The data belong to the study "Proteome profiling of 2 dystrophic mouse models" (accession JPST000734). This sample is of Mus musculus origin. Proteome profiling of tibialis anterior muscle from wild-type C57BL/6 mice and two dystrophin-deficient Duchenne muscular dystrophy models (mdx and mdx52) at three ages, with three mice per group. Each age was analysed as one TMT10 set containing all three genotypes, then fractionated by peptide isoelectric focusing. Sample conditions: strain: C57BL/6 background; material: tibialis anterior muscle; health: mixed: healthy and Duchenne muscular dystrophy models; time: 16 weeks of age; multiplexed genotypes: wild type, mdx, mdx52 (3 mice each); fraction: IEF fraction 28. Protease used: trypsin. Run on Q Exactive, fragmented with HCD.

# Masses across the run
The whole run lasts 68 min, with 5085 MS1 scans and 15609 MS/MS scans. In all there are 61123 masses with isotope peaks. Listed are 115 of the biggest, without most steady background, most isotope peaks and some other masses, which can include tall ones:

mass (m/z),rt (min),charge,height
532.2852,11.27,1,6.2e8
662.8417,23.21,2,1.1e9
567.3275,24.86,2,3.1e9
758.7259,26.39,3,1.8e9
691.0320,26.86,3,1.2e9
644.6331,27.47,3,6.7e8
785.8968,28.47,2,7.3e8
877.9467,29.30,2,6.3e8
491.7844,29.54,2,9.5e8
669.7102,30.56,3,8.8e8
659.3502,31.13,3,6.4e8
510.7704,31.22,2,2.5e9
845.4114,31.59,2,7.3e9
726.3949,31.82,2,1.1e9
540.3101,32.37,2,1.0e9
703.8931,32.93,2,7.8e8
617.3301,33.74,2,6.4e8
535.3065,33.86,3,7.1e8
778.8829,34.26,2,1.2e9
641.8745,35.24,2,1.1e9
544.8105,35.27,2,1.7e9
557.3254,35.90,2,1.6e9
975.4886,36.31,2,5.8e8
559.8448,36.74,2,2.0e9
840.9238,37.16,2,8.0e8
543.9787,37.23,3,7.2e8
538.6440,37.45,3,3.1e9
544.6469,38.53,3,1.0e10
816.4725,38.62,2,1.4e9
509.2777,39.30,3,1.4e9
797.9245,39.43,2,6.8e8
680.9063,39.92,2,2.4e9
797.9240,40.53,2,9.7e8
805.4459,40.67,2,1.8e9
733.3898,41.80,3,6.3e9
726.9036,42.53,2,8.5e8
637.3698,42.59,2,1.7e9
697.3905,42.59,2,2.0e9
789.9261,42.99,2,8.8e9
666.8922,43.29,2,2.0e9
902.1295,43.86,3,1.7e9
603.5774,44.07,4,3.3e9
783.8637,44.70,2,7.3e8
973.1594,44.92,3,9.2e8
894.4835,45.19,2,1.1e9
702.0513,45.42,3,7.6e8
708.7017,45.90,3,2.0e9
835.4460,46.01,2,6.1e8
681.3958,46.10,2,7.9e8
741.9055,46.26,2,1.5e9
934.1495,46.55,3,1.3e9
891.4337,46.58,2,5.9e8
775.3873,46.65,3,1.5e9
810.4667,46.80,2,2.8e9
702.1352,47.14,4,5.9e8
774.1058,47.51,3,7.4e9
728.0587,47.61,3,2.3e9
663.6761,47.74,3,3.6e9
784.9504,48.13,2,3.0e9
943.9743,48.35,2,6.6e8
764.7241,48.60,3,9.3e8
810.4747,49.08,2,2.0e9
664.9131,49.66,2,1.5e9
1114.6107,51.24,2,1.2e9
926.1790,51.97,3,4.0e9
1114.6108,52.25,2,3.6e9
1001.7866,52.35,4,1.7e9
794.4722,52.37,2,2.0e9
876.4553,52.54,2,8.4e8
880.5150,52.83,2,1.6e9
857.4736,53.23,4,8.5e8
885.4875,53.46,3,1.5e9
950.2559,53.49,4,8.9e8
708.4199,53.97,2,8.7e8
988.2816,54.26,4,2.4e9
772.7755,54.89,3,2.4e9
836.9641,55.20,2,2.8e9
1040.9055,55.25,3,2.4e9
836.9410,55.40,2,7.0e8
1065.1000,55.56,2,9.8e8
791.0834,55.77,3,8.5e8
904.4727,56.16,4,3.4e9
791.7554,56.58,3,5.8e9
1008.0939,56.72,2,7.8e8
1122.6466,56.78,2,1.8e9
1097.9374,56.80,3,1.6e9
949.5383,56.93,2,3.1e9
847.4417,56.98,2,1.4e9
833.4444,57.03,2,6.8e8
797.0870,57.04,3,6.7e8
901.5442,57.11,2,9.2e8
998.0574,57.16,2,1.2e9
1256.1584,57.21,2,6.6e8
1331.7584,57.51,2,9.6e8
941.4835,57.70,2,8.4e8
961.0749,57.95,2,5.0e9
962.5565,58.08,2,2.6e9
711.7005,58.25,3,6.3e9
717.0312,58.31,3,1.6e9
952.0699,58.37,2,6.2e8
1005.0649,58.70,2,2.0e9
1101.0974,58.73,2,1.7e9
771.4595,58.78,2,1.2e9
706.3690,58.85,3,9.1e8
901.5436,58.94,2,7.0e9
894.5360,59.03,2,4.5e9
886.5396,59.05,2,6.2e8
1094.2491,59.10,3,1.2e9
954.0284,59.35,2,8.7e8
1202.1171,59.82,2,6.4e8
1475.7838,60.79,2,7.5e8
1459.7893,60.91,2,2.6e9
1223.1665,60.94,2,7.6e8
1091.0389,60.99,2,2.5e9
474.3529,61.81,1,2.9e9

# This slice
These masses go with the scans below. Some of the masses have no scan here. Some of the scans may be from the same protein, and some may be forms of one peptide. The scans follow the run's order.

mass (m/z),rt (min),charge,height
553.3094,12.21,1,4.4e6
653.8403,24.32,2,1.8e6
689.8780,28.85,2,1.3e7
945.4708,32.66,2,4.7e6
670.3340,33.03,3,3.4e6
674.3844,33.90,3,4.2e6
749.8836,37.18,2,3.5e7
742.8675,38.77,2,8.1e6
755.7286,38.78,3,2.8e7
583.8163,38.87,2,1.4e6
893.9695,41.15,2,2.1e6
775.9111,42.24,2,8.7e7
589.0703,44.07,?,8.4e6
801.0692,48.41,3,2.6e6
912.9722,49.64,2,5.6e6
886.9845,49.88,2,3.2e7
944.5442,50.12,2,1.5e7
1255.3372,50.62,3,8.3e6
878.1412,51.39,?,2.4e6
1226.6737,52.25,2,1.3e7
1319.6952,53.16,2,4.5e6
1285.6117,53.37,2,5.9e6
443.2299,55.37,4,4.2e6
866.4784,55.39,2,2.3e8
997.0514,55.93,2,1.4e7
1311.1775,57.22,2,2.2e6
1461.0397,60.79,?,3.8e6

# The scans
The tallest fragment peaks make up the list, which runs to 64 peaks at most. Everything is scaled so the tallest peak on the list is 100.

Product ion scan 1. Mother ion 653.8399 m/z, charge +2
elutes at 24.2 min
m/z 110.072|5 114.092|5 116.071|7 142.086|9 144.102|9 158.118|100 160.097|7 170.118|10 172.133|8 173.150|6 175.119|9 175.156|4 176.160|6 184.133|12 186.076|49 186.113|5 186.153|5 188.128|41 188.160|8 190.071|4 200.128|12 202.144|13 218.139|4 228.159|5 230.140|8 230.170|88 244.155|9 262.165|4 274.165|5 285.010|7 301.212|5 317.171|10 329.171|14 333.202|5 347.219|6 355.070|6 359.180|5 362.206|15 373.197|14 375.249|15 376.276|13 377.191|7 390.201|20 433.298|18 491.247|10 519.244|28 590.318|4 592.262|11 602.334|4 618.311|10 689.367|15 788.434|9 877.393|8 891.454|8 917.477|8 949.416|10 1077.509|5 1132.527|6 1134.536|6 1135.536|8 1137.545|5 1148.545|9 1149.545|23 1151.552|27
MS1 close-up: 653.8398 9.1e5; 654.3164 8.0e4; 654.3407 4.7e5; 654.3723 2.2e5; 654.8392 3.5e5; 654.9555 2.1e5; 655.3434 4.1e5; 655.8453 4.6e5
Hits: {"(tmt)-C(cam)EVSD(-h2o)EK(tmt)": "more likely than not, 75%", "(tmt)-C(cam)EVSDE(-h2o)K(tmt)": "less likely, 10%"}
Positional isomers that this scan does not fully resolve.
Ions assigned (first sequence): 376.28 y1; 602.33 y3; 689.37 y4; 788.43 y5; 917.48 y6; 390.20 b1; 519.24 b2; 618.31 b3; 362.21 a1; 491.25 a2; 590.32 a3; 230.17 tag ion

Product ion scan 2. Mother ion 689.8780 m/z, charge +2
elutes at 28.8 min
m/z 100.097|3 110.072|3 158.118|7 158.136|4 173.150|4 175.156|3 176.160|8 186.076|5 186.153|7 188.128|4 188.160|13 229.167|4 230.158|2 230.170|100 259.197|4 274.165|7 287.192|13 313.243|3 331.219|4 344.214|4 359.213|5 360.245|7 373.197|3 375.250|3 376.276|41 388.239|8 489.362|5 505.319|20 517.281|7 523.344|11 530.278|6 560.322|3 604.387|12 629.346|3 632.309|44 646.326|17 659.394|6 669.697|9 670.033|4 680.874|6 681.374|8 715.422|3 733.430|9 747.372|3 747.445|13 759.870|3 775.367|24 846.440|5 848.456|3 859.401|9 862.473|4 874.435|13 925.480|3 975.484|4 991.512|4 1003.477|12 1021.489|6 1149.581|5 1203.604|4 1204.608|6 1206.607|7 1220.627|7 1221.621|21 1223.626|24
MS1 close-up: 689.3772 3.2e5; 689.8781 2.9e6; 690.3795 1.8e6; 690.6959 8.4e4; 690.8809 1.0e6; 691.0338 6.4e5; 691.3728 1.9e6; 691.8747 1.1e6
Hits: {"(tmt)-GTED(me)EVEK(tmt)": "about even, 45%", "(tmt)-GTEDE(me)VEK(tmt)": "about even, 40%"}
Positional isomers that this scan does not fully resolve.
Ions assigned (first sequence): 376.28 y1; 505.32 y2; 604.39 y3; 733.43 y4; 862.47 y5; 991.51 y6; 287.19 b1; 388.24 b2; 517.28 b3; 646.33 b4; 775.37 b5; 874.44 b6; 1003.48 b7; 715.42 y4-H2O; 259.20 a1; 360.25 a2; 747.37 a5; 846.44 a6; 975.48 a7; 680.87 parent-H2O(2+); 230.17 tag ion; 681.37 parent-H2O(2+) iso1

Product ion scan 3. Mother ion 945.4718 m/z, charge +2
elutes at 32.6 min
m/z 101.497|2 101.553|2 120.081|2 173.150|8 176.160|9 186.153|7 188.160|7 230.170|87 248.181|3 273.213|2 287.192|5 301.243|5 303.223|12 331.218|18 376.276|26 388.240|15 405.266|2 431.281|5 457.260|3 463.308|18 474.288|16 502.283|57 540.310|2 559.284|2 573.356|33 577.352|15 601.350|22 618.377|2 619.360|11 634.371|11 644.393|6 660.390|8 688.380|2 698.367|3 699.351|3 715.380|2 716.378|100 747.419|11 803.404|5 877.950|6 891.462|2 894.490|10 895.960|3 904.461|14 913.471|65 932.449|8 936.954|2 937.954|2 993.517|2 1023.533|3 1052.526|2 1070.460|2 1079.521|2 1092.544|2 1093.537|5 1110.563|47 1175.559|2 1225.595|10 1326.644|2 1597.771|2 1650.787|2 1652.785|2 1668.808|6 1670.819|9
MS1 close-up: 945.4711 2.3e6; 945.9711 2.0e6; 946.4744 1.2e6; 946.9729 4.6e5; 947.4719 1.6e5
Hits: {"(tmt)-TGNVN(deam)SEFSM(ox)NSK(tmt)": "almost certain, 99%"}
Ions assigned: 376.28 y1; 463.31 y2; 577.35 y3; 331.22 b1; 388.24 b2; 502.28 b3; 601.35 b4; 716.38 b5; 803.40 b6; 932.45 b7; 1079.52 b8; 660.39 y4-CH4SO; 747.42 y5-CH4SO; 894.49 y6-CH4SO; 1023.53 y7-CH4SO; 1110.56 y8-CH4SO; 1225.60 y9-CH4SO; 698.37 b5-H2O; 699.35 b5-NH3; 303.22 a1; 474.29 a3; 573.36 a4; 688.38 a5; 904.46 a7; 913.47 parent-CH4SO(2+); 936.95 parent-NH3(2+); 120.08 immonium F; 230.17 tag ion

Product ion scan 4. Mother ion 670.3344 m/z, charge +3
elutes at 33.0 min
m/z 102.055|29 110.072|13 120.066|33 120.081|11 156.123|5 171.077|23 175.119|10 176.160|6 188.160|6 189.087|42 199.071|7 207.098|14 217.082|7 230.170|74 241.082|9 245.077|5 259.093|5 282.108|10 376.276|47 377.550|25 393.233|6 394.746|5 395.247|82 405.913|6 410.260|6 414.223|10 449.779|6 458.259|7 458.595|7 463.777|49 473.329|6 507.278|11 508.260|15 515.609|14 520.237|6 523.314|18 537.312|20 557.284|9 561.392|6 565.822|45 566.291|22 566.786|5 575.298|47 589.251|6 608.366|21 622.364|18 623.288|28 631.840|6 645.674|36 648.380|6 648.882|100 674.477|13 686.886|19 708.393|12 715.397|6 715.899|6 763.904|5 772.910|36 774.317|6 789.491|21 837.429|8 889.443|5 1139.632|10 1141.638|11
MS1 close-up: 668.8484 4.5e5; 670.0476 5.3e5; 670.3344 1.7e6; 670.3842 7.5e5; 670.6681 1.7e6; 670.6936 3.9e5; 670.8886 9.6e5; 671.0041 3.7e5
Hits: {"(tmt)-SK(tmt)DHFGLEGDEEST": "almost certain, 99%"}
Ions assigned: 120.07 y1; 207.10 y2; 789.49 b3; 395.25 b3(2+); 463.78 b4(2+); 537.31 b5(2+); 565.82 b6(2+); 622.36 b7(2+); 686.89 b8(2+); 715.40 b9(2+); 772.91 b10(2+); 837.43 b11(2+); 102.06 y1-H2O; 189.09 y2-H2O; 763.90 b10-H2O(2+); 110.07 immonium H; 120.08 immonium F; 230.17 tag ion; 715.90 b9(2+) iso1

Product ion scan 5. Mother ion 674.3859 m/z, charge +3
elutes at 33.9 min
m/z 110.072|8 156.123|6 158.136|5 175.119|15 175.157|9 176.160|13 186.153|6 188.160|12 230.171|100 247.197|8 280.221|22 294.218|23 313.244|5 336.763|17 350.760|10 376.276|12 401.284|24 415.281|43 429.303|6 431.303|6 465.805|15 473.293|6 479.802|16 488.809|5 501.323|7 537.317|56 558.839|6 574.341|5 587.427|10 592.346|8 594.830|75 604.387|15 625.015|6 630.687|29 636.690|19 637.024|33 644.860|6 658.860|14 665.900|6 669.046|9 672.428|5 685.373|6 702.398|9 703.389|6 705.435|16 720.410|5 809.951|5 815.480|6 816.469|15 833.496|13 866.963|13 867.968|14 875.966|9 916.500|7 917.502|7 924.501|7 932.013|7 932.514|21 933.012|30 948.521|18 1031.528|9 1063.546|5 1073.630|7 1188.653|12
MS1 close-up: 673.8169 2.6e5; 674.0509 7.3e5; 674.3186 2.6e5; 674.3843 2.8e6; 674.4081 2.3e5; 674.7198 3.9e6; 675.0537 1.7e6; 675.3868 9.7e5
Hits: {"(tmt)-K(tmt)LEEDDQTK(tmt)DI": "almost certain, 99%"}
Ions assigned: 604.39 y3; 705.44 y4; 833.50 y5; 948.52 y6; 1063.55 y7; 587.43 b1; 294.22 b1(2+); 350.76 b2(2+); 415.28 b3(2+); 479.80 b4(2+); 1073.63 b5; 537.32 b5(2+); 1188.65 b6; 594.83 b6(2+); 658.86 b7(2+); 815.48 y5-H2O; 816.47 y5-NH3; 574.34 internal TK(tmt)D; 702.40 internal DQTK(tmt); 230.17 tag ion

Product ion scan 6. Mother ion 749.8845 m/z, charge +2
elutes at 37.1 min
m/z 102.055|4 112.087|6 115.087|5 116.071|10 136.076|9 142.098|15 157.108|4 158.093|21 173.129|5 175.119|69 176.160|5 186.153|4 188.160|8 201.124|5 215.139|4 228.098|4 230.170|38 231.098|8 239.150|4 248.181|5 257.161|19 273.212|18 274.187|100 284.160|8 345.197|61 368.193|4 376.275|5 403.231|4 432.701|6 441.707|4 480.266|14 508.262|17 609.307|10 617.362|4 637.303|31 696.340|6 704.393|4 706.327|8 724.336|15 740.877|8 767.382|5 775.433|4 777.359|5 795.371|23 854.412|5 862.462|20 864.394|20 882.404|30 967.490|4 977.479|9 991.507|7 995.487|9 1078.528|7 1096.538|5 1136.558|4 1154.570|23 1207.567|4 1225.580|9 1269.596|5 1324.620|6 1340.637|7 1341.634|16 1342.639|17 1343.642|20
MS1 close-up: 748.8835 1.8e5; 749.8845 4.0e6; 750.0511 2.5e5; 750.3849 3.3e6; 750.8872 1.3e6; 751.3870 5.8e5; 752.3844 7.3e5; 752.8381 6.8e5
Hits: {"(tmt)-DYESASLTEVR": "almost certain, 99%"}
Ions assigned: 175.12 y1; 274.19 y2; 403.23 y3; 617.36 y5; 704.39 y6; 775.43 y7; 862.46 y8; 991.51 y9; 1154.57 y10; 345.20 b1; 508.26 b2; 637.30 b3; 724.34 b4; 795.37 b5; 882.40 b6; 995.49 b7; 1096.54 b8; 1225.58 b9; 157.11 y1-H2O; 158.09 y1-NH3; 257.16 y2-NH3; 1136.56 y10-H2O; 706.33 b4-H2O; 777.36 b5-H2O; 864.39 b6-H2O; 977.48 b7-H2O; 1078.53 b8-H2O; 1207.57 b9-H2O; 480.27 a2; 609.31 a3; 696.34 a4; 767.38 a5; 854.41 a6; 967.49 a7; 740.88 parent-H2O(2+); 173.13 internal SL-CO; 201.12 internal SL; 215.14 internal LT; 231.10 internal TE; 102.06 immonium E; 112.09 immonium R-NH3; 136.08 immonium Y; 230.17 tag ion

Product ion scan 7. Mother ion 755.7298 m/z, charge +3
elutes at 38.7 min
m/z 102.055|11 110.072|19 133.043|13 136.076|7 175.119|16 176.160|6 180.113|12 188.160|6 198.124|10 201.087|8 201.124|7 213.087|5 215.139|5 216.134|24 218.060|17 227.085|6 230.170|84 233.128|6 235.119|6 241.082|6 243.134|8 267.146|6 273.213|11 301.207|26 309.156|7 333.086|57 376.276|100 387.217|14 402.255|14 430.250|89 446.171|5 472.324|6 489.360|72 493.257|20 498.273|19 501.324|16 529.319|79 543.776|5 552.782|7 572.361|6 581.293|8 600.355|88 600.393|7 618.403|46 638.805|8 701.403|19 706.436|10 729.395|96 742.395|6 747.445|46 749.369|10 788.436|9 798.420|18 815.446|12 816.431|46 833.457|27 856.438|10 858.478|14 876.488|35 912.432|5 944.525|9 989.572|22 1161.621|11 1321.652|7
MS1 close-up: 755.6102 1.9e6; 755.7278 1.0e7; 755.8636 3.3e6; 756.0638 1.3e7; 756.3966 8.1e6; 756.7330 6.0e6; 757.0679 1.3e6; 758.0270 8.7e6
Hits: {"AEVAESK(tmt)C(cam)GDLEEELK(tmt)": "almost certain, 99%"}
Ions assigned: 376.28 y1; 489.36 y2; 618.40 y3; 747.45 y4; 876.49 y5; 989.57 y6; 1161.62 y8; 1321.65 y9; 201.09 b2; 944.53 b7; 552.78 b8(2+); 581.29 b9(2+); 638.81 b10(2+); 600.39 y3-H2O; 858.48 y5-H2O; 543.78 b8-H2O(2+); 333.09 internal C(cam)GD; 446.17 internal C(cam)GDL; 102.06 immonium E; 133.04 immonium C(cam); 230.17 tag ion

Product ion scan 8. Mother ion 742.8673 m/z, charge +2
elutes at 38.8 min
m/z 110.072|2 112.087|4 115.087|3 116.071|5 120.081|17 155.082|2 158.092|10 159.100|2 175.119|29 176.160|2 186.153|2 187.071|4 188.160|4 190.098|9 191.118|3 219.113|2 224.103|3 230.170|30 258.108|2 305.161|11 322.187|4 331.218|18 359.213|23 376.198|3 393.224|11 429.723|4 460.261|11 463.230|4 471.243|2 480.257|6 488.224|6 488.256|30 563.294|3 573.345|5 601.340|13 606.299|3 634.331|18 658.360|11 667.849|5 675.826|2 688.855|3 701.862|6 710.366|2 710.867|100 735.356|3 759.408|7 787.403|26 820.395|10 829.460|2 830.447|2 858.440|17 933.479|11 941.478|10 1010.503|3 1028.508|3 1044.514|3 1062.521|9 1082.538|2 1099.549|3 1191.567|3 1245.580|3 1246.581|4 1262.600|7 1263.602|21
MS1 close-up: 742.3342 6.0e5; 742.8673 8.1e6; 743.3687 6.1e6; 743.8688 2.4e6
Hits: {"(tmt)-EELGEAM(ox)SAFR": "almost certain, 99%"}
Ions assigned: 175.12 y1; 322.19 y2; 393.22 y3; 480.26 y4; 359.21 b1; 488.26 b2; 601.34 b3; 658.36 b4; 787.40 b5; 858.44 b6; 158.09 y1-NH3; 305.16 y2-NH3; 376.20 y3-NH3; 463.23 y4-NH3; 563.29 y5-CH4SO; 634.33 y6-CH4SO; 820.40 y8-CH4SO; 933.48 y9-CH4SO; 1062.52 y10-CH4SO; 941.48 b7-CH4SO; 1028.51 b8-CH4SO; 1099.55 b9-CH4SO; 331.22 a1; 460.26 a2; 573.35 a3; 759.41 a5; 830.45 a6; 710.87 parent-CH4SO(2+); 187.07 internal GE; 191.12 internal AF-CO; 219.11 internal AF; 258.11 internal GEA; 112.09 immonium R-NH3; 120.08 immonium F; 230.17 tag ion

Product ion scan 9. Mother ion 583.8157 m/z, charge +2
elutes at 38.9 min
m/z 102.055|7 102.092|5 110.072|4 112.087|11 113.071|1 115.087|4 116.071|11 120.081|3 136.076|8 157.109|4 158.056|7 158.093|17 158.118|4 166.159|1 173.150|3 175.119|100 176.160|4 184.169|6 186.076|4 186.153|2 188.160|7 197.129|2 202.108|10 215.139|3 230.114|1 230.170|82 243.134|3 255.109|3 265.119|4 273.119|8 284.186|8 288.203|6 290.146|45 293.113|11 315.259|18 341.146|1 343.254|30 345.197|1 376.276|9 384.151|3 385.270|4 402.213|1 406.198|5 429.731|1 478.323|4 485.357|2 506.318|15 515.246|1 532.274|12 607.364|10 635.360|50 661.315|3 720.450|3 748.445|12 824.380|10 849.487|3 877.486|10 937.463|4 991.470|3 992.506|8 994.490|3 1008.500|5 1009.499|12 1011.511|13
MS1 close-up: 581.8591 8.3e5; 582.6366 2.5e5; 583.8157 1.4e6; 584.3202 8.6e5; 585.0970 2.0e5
Hits: {"(tmt)-IYEIEDR": "almost certain, 99%"}
Ions assigned: 175.12 y1; 290.15 y2; 532.27 y4; 661.32 y5; 824.38 y6; 343.25 b1; 506.32 b2; 635.36 b3; 748.45 b4; 877.49 b5; 992.51 b6; 157.11 y1-H2O; 158.09 y1-NH3; 273.12 y2-NH3; 515.25 y4-NH3; 315.26 a1; 478.32 a2; 607.36 a3; 720.45 a4; 849.49 a5; 215.14 internal EI-CO; 243.13 internal EI; 265.12 internal YE-CO; 293.11 internal YE; 406.20 internal YEI; 102.06 immonium E; 112.09 immonium R-NH3; 136.08 immonium Y; 230.17 tag ion

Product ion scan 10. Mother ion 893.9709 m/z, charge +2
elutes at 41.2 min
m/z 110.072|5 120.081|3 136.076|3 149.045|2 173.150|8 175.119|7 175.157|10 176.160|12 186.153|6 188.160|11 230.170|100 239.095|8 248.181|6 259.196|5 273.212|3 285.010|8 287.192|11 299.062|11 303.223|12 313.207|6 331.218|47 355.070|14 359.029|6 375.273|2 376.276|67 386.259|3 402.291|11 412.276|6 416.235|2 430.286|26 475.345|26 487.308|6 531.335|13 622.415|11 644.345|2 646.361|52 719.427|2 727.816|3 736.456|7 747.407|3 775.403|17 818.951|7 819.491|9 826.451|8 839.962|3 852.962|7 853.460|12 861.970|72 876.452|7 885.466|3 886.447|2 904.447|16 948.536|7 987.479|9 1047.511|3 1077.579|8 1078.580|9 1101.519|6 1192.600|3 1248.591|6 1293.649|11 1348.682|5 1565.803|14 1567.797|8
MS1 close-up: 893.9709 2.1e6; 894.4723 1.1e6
Hits: {"(tmt)-TVTDEEM(ox)NFVK(tmt)": "almost certain, 99%"}
Ions assigned: 376.28 y1; 475.35 y2; 622.42 y3; 736.46 y4; 331.22 b1; 430.29 b2; 531.34 b3; 646.36 b4; 775.40 b5; 904.45 b6; 719.43 y4-NH3; 819.49 y5-CH4SO; 948.54 y6-CH4SO; 1077.58 y7-CH4SO; 1192.60 y8-CH4SO; 1293.65 y9-CH4SO; 412.28 b2-H2O; 987.48 b7-CH4SO; 1248.59 b9-CH4SO; 303.22 a1; 402.29 a2; 747.41 a5; 876.45 a6; 861.97 parent-CH4SO(2+); 120.08 immonium F; 230.17 tag ion; 1078.58 y7-CH4SO iso1

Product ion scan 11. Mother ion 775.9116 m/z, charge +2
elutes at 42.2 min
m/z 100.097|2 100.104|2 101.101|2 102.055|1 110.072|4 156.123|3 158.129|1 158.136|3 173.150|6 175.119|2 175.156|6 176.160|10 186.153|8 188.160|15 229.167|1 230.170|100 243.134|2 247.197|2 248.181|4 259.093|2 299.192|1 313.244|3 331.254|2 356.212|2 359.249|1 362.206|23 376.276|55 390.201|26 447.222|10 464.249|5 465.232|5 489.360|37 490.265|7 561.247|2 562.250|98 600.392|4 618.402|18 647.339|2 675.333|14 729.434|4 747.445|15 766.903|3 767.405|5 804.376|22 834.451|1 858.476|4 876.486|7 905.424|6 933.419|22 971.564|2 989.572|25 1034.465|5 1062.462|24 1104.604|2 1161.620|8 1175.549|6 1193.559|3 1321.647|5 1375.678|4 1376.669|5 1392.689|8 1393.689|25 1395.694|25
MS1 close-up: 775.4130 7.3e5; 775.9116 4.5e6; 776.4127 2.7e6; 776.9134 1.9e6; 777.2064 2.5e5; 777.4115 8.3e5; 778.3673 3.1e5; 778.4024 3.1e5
Against scan 7, the neutral mass is about 714.36 Da lighter. Recurring here: that scan's y1, y2, y3, y4, y5, y6 and y8.
Hits: {"(tmt)-C(cam)GDLEEELK(tmt)": "almost certain, 99%"}
Ions assigned: 376.28 y1; 489.36 y2; 618.40 y3; 747.45 y4; 876.49 y5; 989.57 y6; 1104.60 y7; 1161.62 y8; 390.20 b1; 447.22 b2; 562.25 b3; 675.33 b4; 804.38 b5; 933.42 b6; 1062.46 b7; 1175.55 b8; 359.25 y1-NH3; 600.39 y3-H2O; 729.43 y4-H2O; 858.48 y5-H2O; 971.56 y6-H2O; 362.21 a1; 647.34 a4; 905.42 a6; 1034.47 a7; 766.90 parent-H2O(2+); 767.41 parent-NH3(2+); 243.13 internal LE; 259.09 internal EE; 102.06 immonium E; 230.17 tag ion

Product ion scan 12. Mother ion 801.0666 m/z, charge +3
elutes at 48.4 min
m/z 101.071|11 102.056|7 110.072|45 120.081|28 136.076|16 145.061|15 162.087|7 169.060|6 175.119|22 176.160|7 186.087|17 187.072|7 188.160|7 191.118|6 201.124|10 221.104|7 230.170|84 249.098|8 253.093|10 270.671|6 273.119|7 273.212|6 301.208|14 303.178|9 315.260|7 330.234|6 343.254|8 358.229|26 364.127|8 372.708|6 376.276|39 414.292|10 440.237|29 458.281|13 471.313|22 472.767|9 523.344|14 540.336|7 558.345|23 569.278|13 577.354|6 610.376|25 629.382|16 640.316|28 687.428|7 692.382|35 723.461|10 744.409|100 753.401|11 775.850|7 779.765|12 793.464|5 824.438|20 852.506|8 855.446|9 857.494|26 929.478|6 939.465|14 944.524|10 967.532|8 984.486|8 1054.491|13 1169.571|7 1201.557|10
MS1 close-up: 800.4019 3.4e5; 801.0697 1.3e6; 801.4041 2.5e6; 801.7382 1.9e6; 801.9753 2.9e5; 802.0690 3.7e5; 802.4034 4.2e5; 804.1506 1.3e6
Hits: {"(tmt)-QLSADLSGQAFDDALAEHQR": "highly likely, 90%"}
Ions assigned: 175.12 y1; 303.18 y2; 440.24 y3; 569.28 y4; 640.32 y5; 753.40 y6; 824.44 y7; 939.47 y8; 1054.49 y9; 1201.56 y10; 358.23 b1; 471.31 b2; 558.35 b3; 629.38 b4; 744.41 b5; 857.49 b6; 944.52 b7; 540.34 b3-H2O; 330.23 a1; 145.06 internal SG; 186.09 internal GQ; 187.07 internal AD; 201.12 internal LS; 273.12 internal SGQ; 101.07 immonium Q; 102.06 immonium E; 110.07 immonium H; 120.08 immonium F; 230.17 tag ion

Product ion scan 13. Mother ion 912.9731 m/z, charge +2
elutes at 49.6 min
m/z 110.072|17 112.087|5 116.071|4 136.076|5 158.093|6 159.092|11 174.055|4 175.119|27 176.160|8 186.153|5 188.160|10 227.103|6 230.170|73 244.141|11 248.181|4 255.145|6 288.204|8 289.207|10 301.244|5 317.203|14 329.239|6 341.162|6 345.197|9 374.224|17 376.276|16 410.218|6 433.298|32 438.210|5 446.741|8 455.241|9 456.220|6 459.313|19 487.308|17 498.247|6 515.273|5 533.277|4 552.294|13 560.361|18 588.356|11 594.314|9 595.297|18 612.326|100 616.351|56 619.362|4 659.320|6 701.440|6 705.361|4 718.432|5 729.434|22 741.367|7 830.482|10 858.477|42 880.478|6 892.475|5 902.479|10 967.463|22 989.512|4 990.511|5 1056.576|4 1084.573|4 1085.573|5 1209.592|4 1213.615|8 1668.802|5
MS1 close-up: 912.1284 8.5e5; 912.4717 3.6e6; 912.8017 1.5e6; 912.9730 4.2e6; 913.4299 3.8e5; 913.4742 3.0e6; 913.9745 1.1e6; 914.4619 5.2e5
Hits: {"(tmt)-SGLELEPEEPPGWR": "almost certain, 99%"}
Ions assigned: 175.12 y1; 515.27 y4; 612.33 y5; 741.37 y6; 967.46 y8; 1209.59 y10; 317.20 b1; 374.22 b2; 487.31 b3; 616.35 b4; 729.43 b5; 858.48 b6; 1084.57 b8; 1213.62 b9; 158.09 y1-NH3; 498.25 y4-NH3; 595.30 y5-NH3; 289.21 a1; 459.31 a3; 588.36 a4; 701.44 a5; 830.48 a6; 1056.58 a8; 227.10 internal EP; 341.16 internal PGW; 438.21 internal PPGW; 112.09 immonium R-NH3; 159.09 immonium W; 230.17 tag ion; 1085.57 b8 iso1

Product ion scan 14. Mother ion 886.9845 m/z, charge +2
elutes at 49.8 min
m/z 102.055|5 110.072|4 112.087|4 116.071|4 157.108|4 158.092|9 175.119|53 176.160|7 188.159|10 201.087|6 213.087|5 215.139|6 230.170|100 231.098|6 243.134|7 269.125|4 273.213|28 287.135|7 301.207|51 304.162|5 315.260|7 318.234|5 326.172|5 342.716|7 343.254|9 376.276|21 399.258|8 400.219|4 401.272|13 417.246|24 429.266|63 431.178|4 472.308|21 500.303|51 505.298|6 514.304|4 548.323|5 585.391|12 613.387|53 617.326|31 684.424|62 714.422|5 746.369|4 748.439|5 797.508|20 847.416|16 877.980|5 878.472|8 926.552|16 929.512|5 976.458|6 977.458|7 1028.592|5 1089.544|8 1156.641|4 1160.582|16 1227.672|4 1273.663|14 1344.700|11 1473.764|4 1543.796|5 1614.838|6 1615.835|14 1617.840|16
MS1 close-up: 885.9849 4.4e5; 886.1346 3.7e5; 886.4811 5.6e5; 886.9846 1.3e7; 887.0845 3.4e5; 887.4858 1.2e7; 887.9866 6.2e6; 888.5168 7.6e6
Hits: {"(tmt)-AQALAIETEAELER": "almost certain, 99%"}
Ions assigned: 175.12 y1; 304.16 y2; 417.25 y3; 617.33 y5; 746.37 y6; 847.42 y7; 976.46 y8; 1089.54 y9; 1160.58 y10; 1273.66 y11; 1344.70 y12; 301.21 b1; 429.27 b2; 500.30 b3; 613.39 b4; 684.42 b5; 797.51 b6; 926.55 b7; 1156.64 b9; 1227.67 b10; 157.11 y1-H2O; 158.09 y1-NH3; 287.14 y2-NH3; 400.22 y3-NH3; 273.21 a1; 401.27 a2; 472.31 a3; 585.39 a4; 877.98 parent-H2O(2+); 878.47 parent-NH3(2+); 201.09 internal EA; 213.09 internal ET-H2O; 215.14 internal IE-CO; 231.10 internal ET; 243.13 internal IE; 431.18 internal ETEA; 102.06 immonium E; 112.09 immonium R-NH3; 230.17 tag ion; 977.46 y8 iso1

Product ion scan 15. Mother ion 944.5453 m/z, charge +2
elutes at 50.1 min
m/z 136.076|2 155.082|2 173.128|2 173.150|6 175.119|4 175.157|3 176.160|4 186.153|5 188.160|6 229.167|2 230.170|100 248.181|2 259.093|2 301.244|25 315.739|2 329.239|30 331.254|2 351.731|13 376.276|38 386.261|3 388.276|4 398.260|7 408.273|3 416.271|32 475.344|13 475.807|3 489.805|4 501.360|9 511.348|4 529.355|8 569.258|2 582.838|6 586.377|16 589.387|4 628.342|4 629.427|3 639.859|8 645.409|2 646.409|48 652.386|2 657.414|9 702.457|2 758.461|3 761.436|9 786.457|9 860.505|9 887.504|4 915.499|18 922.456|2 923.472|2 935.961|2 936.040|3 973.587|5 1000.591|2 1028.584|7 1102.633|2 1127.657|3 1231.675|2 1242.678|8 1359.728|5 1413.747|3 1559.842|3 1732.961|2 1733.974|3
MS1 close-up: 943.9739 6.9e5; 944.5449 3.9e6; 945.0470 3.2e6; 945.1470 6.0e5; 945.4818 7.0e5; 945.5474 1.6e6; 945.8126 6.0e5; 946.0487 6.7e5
Hits: {"(tmt)-VSIGAEEIVDGNVK(tmt)": "almost certain, 99%"}
Ions assigned: 376.28 y1; 475.34 y2; 589.39 y3; 646.41 y4; 761.44 y5; 860.51 y6; 973.59 y7; 1102.63 y8; 1231.68 y9; 1359.73 y11; 1559.84 y13; 329.24 b1; 416.27 b2; 529.36 b3; 586.38 b4; 657.41 b5; 786.46 b6; 915.50 b7; 1028.58 b8; 1127.66 b9; 1242.68 b10; 1413.75 b12; 398.26 b2-H2O; 511.35 b3-H2O; 301.24 a1; 388.28 a2; 501.36 a3; 758.46 a6; 887.50 a7; 1000.59 a8; 259.09 internal EE; 230.17 tag ion

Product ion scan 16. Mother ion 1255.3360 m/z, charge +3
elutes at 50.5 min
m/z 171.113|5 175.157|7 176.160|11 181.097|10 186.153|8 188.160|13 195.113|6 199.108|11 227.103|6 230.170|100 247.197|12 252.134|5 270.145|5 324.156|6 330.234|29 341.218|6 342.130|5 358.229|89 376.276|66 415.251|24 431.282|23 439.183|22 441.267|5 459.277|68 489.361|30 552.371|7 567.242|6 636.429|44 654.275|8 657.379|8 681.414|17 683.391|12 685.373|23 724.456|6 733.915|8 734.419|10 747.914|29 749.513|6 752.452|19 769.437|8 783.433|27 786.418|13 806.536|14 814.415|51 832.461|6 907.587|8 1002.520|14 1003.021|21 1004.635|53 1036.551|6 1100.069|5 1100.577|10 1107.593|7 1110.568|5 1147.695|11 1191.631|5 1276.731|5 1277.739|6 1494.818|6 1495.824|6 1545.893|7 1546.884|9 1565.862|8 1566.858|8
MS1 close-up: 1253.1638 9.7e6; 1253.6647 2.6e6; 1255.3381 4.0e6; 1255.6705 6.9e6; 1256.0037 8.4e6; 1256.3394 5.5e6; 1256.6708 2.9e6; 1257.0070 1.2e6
Hits: {"(tmt)-QTPEEPPK(tmt)EAPPEDQSPTAEE(me)PTGIFLK(tmt)": "highly likely, 85%"}
Ions assigned: 376.28 y1; 489.36 y2; 636.43 y3; 749.51 y4; 806.54 y5; 907.59 y6; 1004.64 y7; 1147.70 y8; 1276.73 y9; 1003.02 y16(2+); 1100.07 y18(2+); 358.23 b1; 459.28 b2; 685.37 b4; 814.42 b5; 683.39 b8(2+); 1494.82 b9; 747.91 b9(2+); 1565.86 b10; 783.43 b10(2+); 1002.52 b14(2+); 441.27 b2-H2O; 330.23 a1; 431.28 a2; 657.38 a4; 786.42 a5; 171.11 internal GI; 181.10 internal TP-H2O; 195.11 internal PP; 199.11 internal TP; 227.10 internal PE; 252.13 internal PTA-H2O; 270.15 internal PTA; 324.16 internal EPP; 342.13 internal PED; 439.18 internal PPED; 552.37 internal PPK(tmt); 567.24 internal PPEDQ; 654.28 internal PPEDQS; 681.41 internal EPPK(tmt); 752.45 internal PPK(tmt)EA; 230.17 tag ion; 1100.58 y18(2+) iso1; 1277.74 y9 iso1; 1495.82 b9 iso1; 1566.86 b10 iso1

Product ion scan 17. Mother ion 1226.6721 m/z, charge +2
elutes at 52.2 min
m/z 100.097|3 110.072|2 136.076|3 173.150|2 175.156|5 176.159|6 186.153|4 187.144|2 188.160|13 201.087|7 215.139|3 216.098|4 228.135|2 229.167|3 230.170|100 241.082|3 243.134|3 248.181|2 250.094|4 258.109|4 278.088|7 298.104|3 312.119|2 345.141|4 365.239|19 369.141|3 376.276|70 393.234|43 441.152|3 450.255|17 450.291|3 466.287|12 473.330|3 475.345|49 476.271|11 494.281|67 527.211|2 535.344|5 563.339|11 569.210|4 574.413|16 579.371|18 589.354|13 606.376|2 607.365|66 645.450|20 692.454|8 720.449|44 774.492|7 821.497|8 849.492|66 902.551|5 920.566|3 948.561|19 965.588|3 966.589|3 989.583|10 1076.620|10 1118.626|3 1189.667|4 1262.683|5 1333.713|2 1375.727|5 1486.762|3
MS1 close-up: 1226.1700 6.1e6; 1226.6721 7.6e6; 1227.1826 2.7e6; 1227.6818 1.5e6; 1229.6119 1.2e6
Hits: {"(tmt)-YTLIEVQGEAESQEAVVK(tmt) with an M+1 precursor": "almost certain, 99%"}
Ions assigned: 376.28 y1; 475.35 y2; 574.41 y3; 645.45 y4; 774.49 y5; 902.55 y6; 989.58 y7; 1118.63 y8; 1189.67 y9; 1375.73 y11; 393.23 b1; 494.28 b2; 607.37 b3; 720.45 b4; 849.49 b5; 948.56 b6; 1076.62 b7; 1262.68 b9; 1333.71 b10; 1486.76 y12-NH3; 476.27 b2-H2O; 589.35 b3-H2O; 365.24 a1; 466.29 a2; 579.37 a3; 692.45 a4; 821.50 a5; 920.57 a6; 187.14 internal TL-CO; 201.09 internal EA; 215.14 internal TL; 216.10 internal SQ; 228.14 internal VQ; 243.13 internal IE; 258.11 internal QE; 345.14 internal ESQ; 136.08 immonium Y; 230.17 tag ion

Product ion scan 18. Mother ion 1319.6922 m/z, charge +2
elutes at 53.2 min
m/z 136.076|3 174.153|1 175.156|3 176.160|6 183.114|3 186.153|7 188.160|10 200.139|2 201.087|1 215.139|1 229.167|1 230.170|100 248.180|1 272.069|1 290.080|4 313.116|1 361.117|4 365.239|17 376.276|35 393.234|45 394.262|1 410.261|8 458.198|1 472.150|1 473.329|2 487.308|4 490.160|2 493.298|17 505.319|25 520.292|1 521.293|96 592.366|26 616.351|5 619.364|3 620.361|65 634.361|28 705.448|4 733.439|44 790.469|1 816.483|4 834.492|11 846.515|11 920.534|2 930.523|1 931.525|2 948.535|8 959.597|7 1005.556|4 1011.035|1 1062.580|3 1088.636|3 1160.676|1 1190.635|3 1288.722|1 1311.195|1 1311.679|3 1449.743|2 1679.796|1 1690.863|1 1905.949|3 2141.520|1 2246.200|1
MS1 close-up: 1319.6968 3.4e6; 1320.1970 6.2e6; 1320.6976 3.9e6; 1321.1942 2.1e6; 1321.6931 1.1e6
Hits: {"(tmt)-YQVITNGGQC(cam)EAELIVEEK(tmt)": "almost certain, 99%"}
Ions assigned: 376.28 y1; 505.32 y2; 634.36 y3; 846.52 y5; 959.60 y6; 1088.64 y7; 1288.72 y9; 1690.86 y13; 393.23 b1; 521.29 b2; 620.36 b3; 733.44 b4; 834.49 b5; 948.54 b6; 1005.56 b7; 1062.58 b8; 1190.64 b9; 1679.80 b13; 1905.95 b15; 487.31 y2-H2O; 616.35 y3-H2O; 816.48 b5-H2O; 930.52 b6-H2O; 365.24 a1; 493.30 a2; 592.37 a3; 705.45 a4; 201.09 internal EA; 215.14 internal IT; 272.07 internal C(cam)E-H2O; 290.08 internal C(cam)E; 361.12 internal C(cam)EA; 490.16 internal C(cam)EAE; 136.08 immonium Y; 230.17 tag ion

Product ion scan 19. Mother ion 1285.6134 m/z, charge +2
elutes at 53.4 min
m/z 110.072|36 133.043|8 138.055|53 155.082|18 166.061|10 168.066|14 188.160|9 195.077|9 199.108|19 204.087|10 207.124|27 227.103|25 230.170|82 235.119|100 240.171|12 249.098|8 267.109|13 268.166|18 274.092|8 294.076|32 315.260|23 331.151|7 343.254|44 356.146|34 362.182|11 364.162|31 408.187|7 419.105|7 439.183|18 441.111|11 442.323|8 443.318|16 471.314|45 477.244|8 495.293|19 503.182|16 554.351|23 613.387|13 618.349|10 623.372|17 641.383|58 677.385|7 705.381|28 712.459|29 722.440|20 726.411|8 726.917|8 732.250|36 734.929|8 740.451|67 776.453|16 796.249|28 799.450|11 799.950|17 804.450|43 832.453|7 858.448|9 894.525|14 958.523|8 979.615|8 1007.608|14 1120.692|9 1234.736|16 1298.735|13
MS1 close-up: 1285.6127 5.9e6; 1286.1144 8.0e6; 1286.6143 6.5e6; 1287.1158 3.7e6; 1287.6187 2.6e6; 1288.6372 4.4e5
Hits: {"(tmt)-LQM(ox)SVPGILNPHEIPEEM(ox)C(cam)D": "almost certain, 99%"}
Ions assigned: 294.08 y2; 441.11 y3; 796.25 y6; 343.25 b1; 471.31 b2; 618.35 b3; 705.38 b4; 804.45 b5; 958.52 b7; 1298.74 b10; 732.25 y6-CH4SO; 554.35 b3-CH4SO; 641.38 b4-CH4SO; 740.45 b5-CH4SO; 894.53 b7-CH4SO; 1007.61 b8-CH4SO; 1120.69 b9-CH4SO; 1234.74 b10-CH4SO; 315.26 a1; 443.32 a2; 677.39 a4; 776.45 a5; 268.17 internal PGI; 356.15 internal PEE; 364.16 internal PHE; 477.24 internal PHEI; 495.29 internal PGILN; 503.18 internal PEEM(ox); 110.07 immonium H; 133.04 immonium C(cam); 230.17 tag ion

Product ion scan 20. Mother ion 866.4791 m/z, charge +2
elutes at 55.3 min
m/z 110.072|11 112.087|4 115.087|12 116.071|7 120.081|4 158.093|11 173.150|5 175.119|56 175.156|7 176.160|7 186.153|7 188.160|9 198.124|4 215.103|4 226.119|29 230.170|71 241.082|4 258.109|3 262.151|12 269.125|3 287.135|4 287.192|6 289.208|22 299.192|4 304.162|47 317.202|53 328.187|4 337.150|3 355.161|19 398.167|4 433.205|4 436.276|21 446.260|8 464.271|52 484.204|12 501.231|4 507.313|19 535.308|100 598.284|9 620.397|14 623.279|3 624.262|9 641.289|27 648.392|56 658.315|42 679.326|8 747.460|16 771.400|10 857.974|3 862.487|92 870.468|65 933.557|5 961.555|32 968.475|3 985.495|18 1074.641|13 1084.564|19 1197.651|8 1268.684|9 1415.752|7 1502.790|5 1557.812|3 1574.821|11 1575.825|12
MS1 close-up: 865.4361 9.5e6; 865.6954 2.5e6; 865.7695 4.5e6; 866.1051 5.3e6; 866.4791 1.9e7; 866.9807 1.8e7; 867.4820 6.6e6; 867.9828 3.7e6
Hits: {"(tmt)-SFAIVDVIPQEER": "almost certain, 99%"}
Ions assigned: 175.12 y1; 304.16 y2; 433.21 y3; 658.32 y5; 771.40 y6; 870.47 y7; 985.50 y8; 1084.56 y9; 1197.65 y10; 1268.68 y11; 1415.75 y12; 317.20 b1; 464.27 b2; 535.31 b3; 648.39 b4; 747.46 b5; 862.49 b6; 961.56 b7; 1074.64 b8; 158.09 y1-NH3; 287.14 y2-NH3; 641.29 y5-NH3; 968.48 y8-NH3; 446.26 b2-H2O; 289.21 a1; 436.28 a2; 507.31 a3; 620.40 a4; 933.56 a7; 198.12 internal PQ-CO; 215.10 internal VD; 226.12 internal PQ; 258.11 internal QE; 328.19 internal IVD; 337.15 internal PQE-H2O; 355.16 internal PQE; 484.20 internal PQEE; 112.09 immonium R-NH3; 120.08 immonium F; 230.17 tag ion

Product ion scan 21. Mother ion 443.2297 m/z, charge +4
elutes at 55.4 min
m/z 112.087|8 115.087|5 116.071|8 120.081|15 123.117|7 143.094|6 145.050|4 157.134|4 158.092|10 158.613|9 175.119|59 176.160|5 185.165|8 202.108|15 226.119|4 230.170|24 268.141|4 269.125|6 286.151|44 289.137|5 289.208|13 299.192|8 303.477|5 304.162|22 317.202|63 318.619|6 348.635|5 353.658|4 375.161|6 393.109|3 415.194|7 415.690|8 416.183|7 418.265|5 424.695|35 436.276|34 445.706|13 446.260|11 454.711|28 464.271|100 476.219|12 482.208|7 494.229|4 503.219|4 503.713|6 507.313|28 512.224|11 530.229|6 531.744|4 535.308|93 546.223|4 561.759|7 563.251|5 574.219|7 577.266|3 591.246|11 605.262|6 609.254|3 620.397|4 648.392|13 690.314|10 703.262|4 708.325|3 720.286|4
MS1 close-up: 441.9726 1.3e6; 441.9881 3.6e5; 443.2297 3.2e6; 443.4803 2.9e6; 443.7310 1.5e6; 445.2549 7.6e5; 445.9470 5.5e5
Compared with scan 20, the neutral mass is about 37.95 Da heavier. Recurring here: that scan's b1, b2, b3, b4, y1 and y2.
Hits: {"(tmt)-SFAIVDVIPQEER plus a calcium ion in place of two protons (+37.947 Da), site not determined": "highly likely, 90%"}
Ions assigned: 175.12 y1; 304.16 y2; 348.64 y5(2+); 454.71 y7(2+); 512.22 y8(2+); 561.76 y9(2+); 317.20 b1; 464.27 b2; 535.31 b3; 648.39 b4; 158.09 y1-NH3; 286.15 y2-H2O; 445.71 y7-H2O(2+); 503.22 y8-H2O(2+); 503.71 y8-NH3(2+); 446.26 b2-H2O; 289.21 a1; 436.28 a2; 507.31 a3; 620.40 a4; 226.12 internal PQ; 393.11 internal PQE(ca); 112.09 immonium R-NH3; 120.08 immonium F; 230.17 tag ion

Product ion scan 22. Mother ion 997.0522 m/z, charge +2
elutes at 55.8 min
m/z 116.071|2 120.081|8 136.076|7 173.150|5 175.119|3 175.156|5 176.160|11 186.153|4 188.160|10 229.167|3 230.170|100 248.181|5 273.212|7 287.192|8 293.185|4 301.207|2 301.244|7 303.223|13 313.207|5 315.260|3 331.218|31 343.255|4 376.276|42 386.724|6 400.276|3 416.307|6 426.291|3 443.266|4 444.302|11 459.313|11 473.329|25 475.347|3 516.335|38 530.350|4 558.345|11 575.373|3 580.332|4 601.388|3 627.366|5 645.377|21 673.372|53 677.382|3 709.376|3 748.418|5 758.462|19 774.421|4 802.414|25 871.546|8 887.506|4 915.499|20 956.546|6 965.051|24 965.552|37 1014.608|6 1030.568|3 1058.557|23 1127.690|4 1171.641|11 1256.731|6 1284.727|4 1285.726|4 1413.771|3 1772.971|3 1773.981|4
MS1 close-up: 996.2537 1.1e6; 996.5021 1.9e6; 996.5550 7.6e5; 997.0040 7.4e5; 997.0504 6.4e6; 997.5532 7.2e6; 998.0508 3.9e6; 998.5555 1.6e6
Hits: {"(tmt)-TLNDELE(me)IIEGM(ox)K(tmt)": "highly likely, 90%"}
Ions assigned: 376.28 y1; 580.33 y3; 709.38 y4; 331.22 b1; 444.30 b2; 558.35 b3; 673.37 b4; 802.41 b5; 915.50 b6; 1058.56 b7; 1171.64 b8; 1284.73 b9; 1413.77 b10; 459.31 y2-CH4SO; 516.34 y3-CH4SO; 758.46 y5-CH4SO; 871.55 y6-CH4SO; 1014.61 y7-CH4SO; 1127.69 y8-CH4SO; 426.29 b2-H2O; 303.22 a1; 416.31 a2; 530.35 a3; 645.38 a4; 774.42 a5; 887.51 a6; 1030.57 a7; 1256.73 a9; 965.05 parent-CH4SO(2+); 230.17 tag ion; 965.55 parent-CH4SO(2+) iso1; 1285.73 b9 iso1

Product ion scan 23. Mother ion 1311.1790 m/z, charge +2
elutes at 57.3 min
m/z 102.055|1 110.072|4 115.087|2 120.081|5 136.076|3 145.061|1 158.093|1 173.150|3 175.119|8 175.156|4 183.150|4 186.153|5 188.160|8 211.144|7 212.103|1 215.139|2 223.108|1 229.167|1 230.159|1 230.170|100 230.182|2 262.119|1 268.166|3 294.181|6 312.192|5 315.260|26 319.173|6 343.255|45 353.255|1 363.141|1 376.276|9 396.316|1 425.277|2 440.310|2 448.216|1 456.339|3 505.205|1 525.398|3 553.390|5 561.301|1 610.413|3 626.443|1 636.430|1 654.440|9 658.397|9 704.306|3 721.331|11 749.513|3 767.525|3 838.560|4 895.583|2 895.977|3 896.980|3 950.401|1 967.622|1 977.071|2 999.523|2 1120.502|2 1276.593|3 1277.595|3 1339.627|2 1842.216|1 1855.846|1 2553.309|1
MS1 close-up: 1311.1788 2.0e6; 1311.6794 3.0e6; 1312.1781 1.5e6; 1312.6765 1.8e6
Hits: {"(tmt)-LPLTLAGASYEGVAVNDC(cam)IESGR": "almost certain, 99%"}
Ions assigned: 175.12 y1; 319.17 y3; 448.22 y4; 561.30 y5; 721.33 y6; 950.40 y8; 1120.50 y10; 1276.59 y12; 343.26 b1; 440.31 b2; 553.39 b3; 654.44 b4; 767.53 b5; 838.56 b6; 895.58 b7; 158.09 y1-NH3; 704.31 y6-NH3; 636.43 b4-H2O; 749.51 b5-H2O; 315.26 a1; 525.40 a3; 626.44 a4; 294.18 internal PLT-H2O; 312.19 internal PLT; 425.28 internal PLTL; 102.06 immonium E; 136.08 immonium Y; 230.17 tag ion; 1277.60 y12 iso1

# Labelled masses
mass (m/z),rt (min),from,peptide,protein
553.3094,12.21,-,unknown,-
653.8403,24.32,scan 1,(tmt)-C(cam)EVSD(-h2o)EK(tmt) (site uncertain),Mybpc2
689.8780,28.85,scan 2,(tmt)-GTED(me)EVEK(tmt) (site uncertain),Tpm2
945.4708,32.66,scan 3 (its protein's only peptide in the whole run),(tmt)-TGNVN(deam)SEFSM(ox)NSK(tmt),Mylk2 (rests on one peptide)
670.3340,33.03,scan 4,(tmt)-SK(tmt)DHFGLEGDEEST,Tln1
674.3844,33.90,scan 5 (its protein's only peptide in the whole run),(tmt)-K(tmt)LEEDDQTK(tmt)DI,Yeats4 (rests on one peptide)
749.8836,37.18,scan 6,(tmt)-DYESASLTEVR,Actn2
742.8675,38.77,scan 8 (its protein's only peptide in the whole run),(tmt)-EELGEAM(ox)SAFR,Nudt16 (rests on one peptide)
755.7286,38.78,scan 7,AEVAESK(tmt)C(cam)GDLEEELK(tmt),Tpm2
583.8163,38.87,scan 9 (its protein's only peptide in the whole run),(tmt)-IYEIEDR,Kdm2b (rests on one peptide)
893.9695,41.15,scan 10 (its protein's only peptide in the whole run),(tmt)-TVTDEEM(ox)NFVK(tmt),Usp28 (rests on one peptide)
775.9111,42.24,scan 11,(tmt)-C(cam)GDLEEELK(tmt),Tpm2 (or a close relative)
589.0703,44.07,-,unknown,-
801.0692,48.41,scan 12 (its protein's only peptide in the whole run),(tmt)-QLSADLSGQAFDDALAEHQR,Myom3 (rests on one peptide)
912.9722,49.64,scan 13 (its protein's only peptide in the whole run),(tmt)-SGLELEPEEPPGWR,Arhgef1 (rests on one peptide)
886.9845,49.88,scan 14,(tmt)-AQALAIETEAELER,Mvp
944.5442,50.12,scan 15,(tmt)-VSIGAEEIVDGNVK(tmt),Actn2 (or a close relative)
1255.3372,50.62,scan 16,(tmt)-QTPEEPPK(tmt)EAPPEDQSPTAEE(me)PTGIFLK(tmt),Mybpc2
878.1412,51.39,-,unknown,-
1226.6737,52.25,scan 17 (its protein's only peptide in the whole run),(tmt)-YTLIEVQGEAESQEAVVK(tmt) with an M+1 precursor,Parp3 (rests on one peptide)
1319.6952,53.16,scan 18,(tmt)-YQVITNGGQC(cam)EAELIVEEK(tmt),Mybpc2
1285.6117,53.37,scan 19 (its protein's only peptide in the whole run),(tmt)-LQM(ox)SVPGILNPHEIPEEM(ox)C(cam)D,Xpo1 (rests on one peptide)
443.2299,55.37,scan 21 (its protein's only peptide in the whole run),"(tmt)-SFAIVDVIPQEER and a calcium ion in place of two protons (+37.947 Da), position not fixed by the fragments",Ttn (or a close relative) (rests on one peptide)
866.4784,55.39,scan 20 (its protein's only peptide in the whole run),(tmt)-SFAIVDVIPQEER,Ttn (or a close relative) (rests on one peptide)
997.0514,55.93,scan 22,(tmt)-TLNDELE(me)IIEGM(ox)K(tmt),Hspd1
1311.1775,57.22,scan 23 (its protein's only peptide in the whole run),(tmt)-LPLTLAGASYEGVAVNDC(cam)IESGR,Ppox (rests on one peptide)
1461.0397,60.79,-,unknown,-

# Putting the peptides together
- Scans 1, 16 and 18: 3 peptides of Myosin-binding protein C, fast-type (Mybpc2, Q5XKE0). These scans cover residues 25-52, 414-432 and 455-461 of its 1136 residues.
- Scans 2, 7 and 11: 3 peptides of Tropomyosin beta chain (Tpm2, P58774). These scans cover residues 52-59 and 183-198 of its 284 residues. 1 of the peptides could also come from a close relative.
- Scans 6 and 15: 2 peptides of Alpha-actinin-2 (Actn2, Q9JI91). These scans cover residues 115-128 and 428-438 of its 894 residues. 1 of the peptides could also come from a close relative.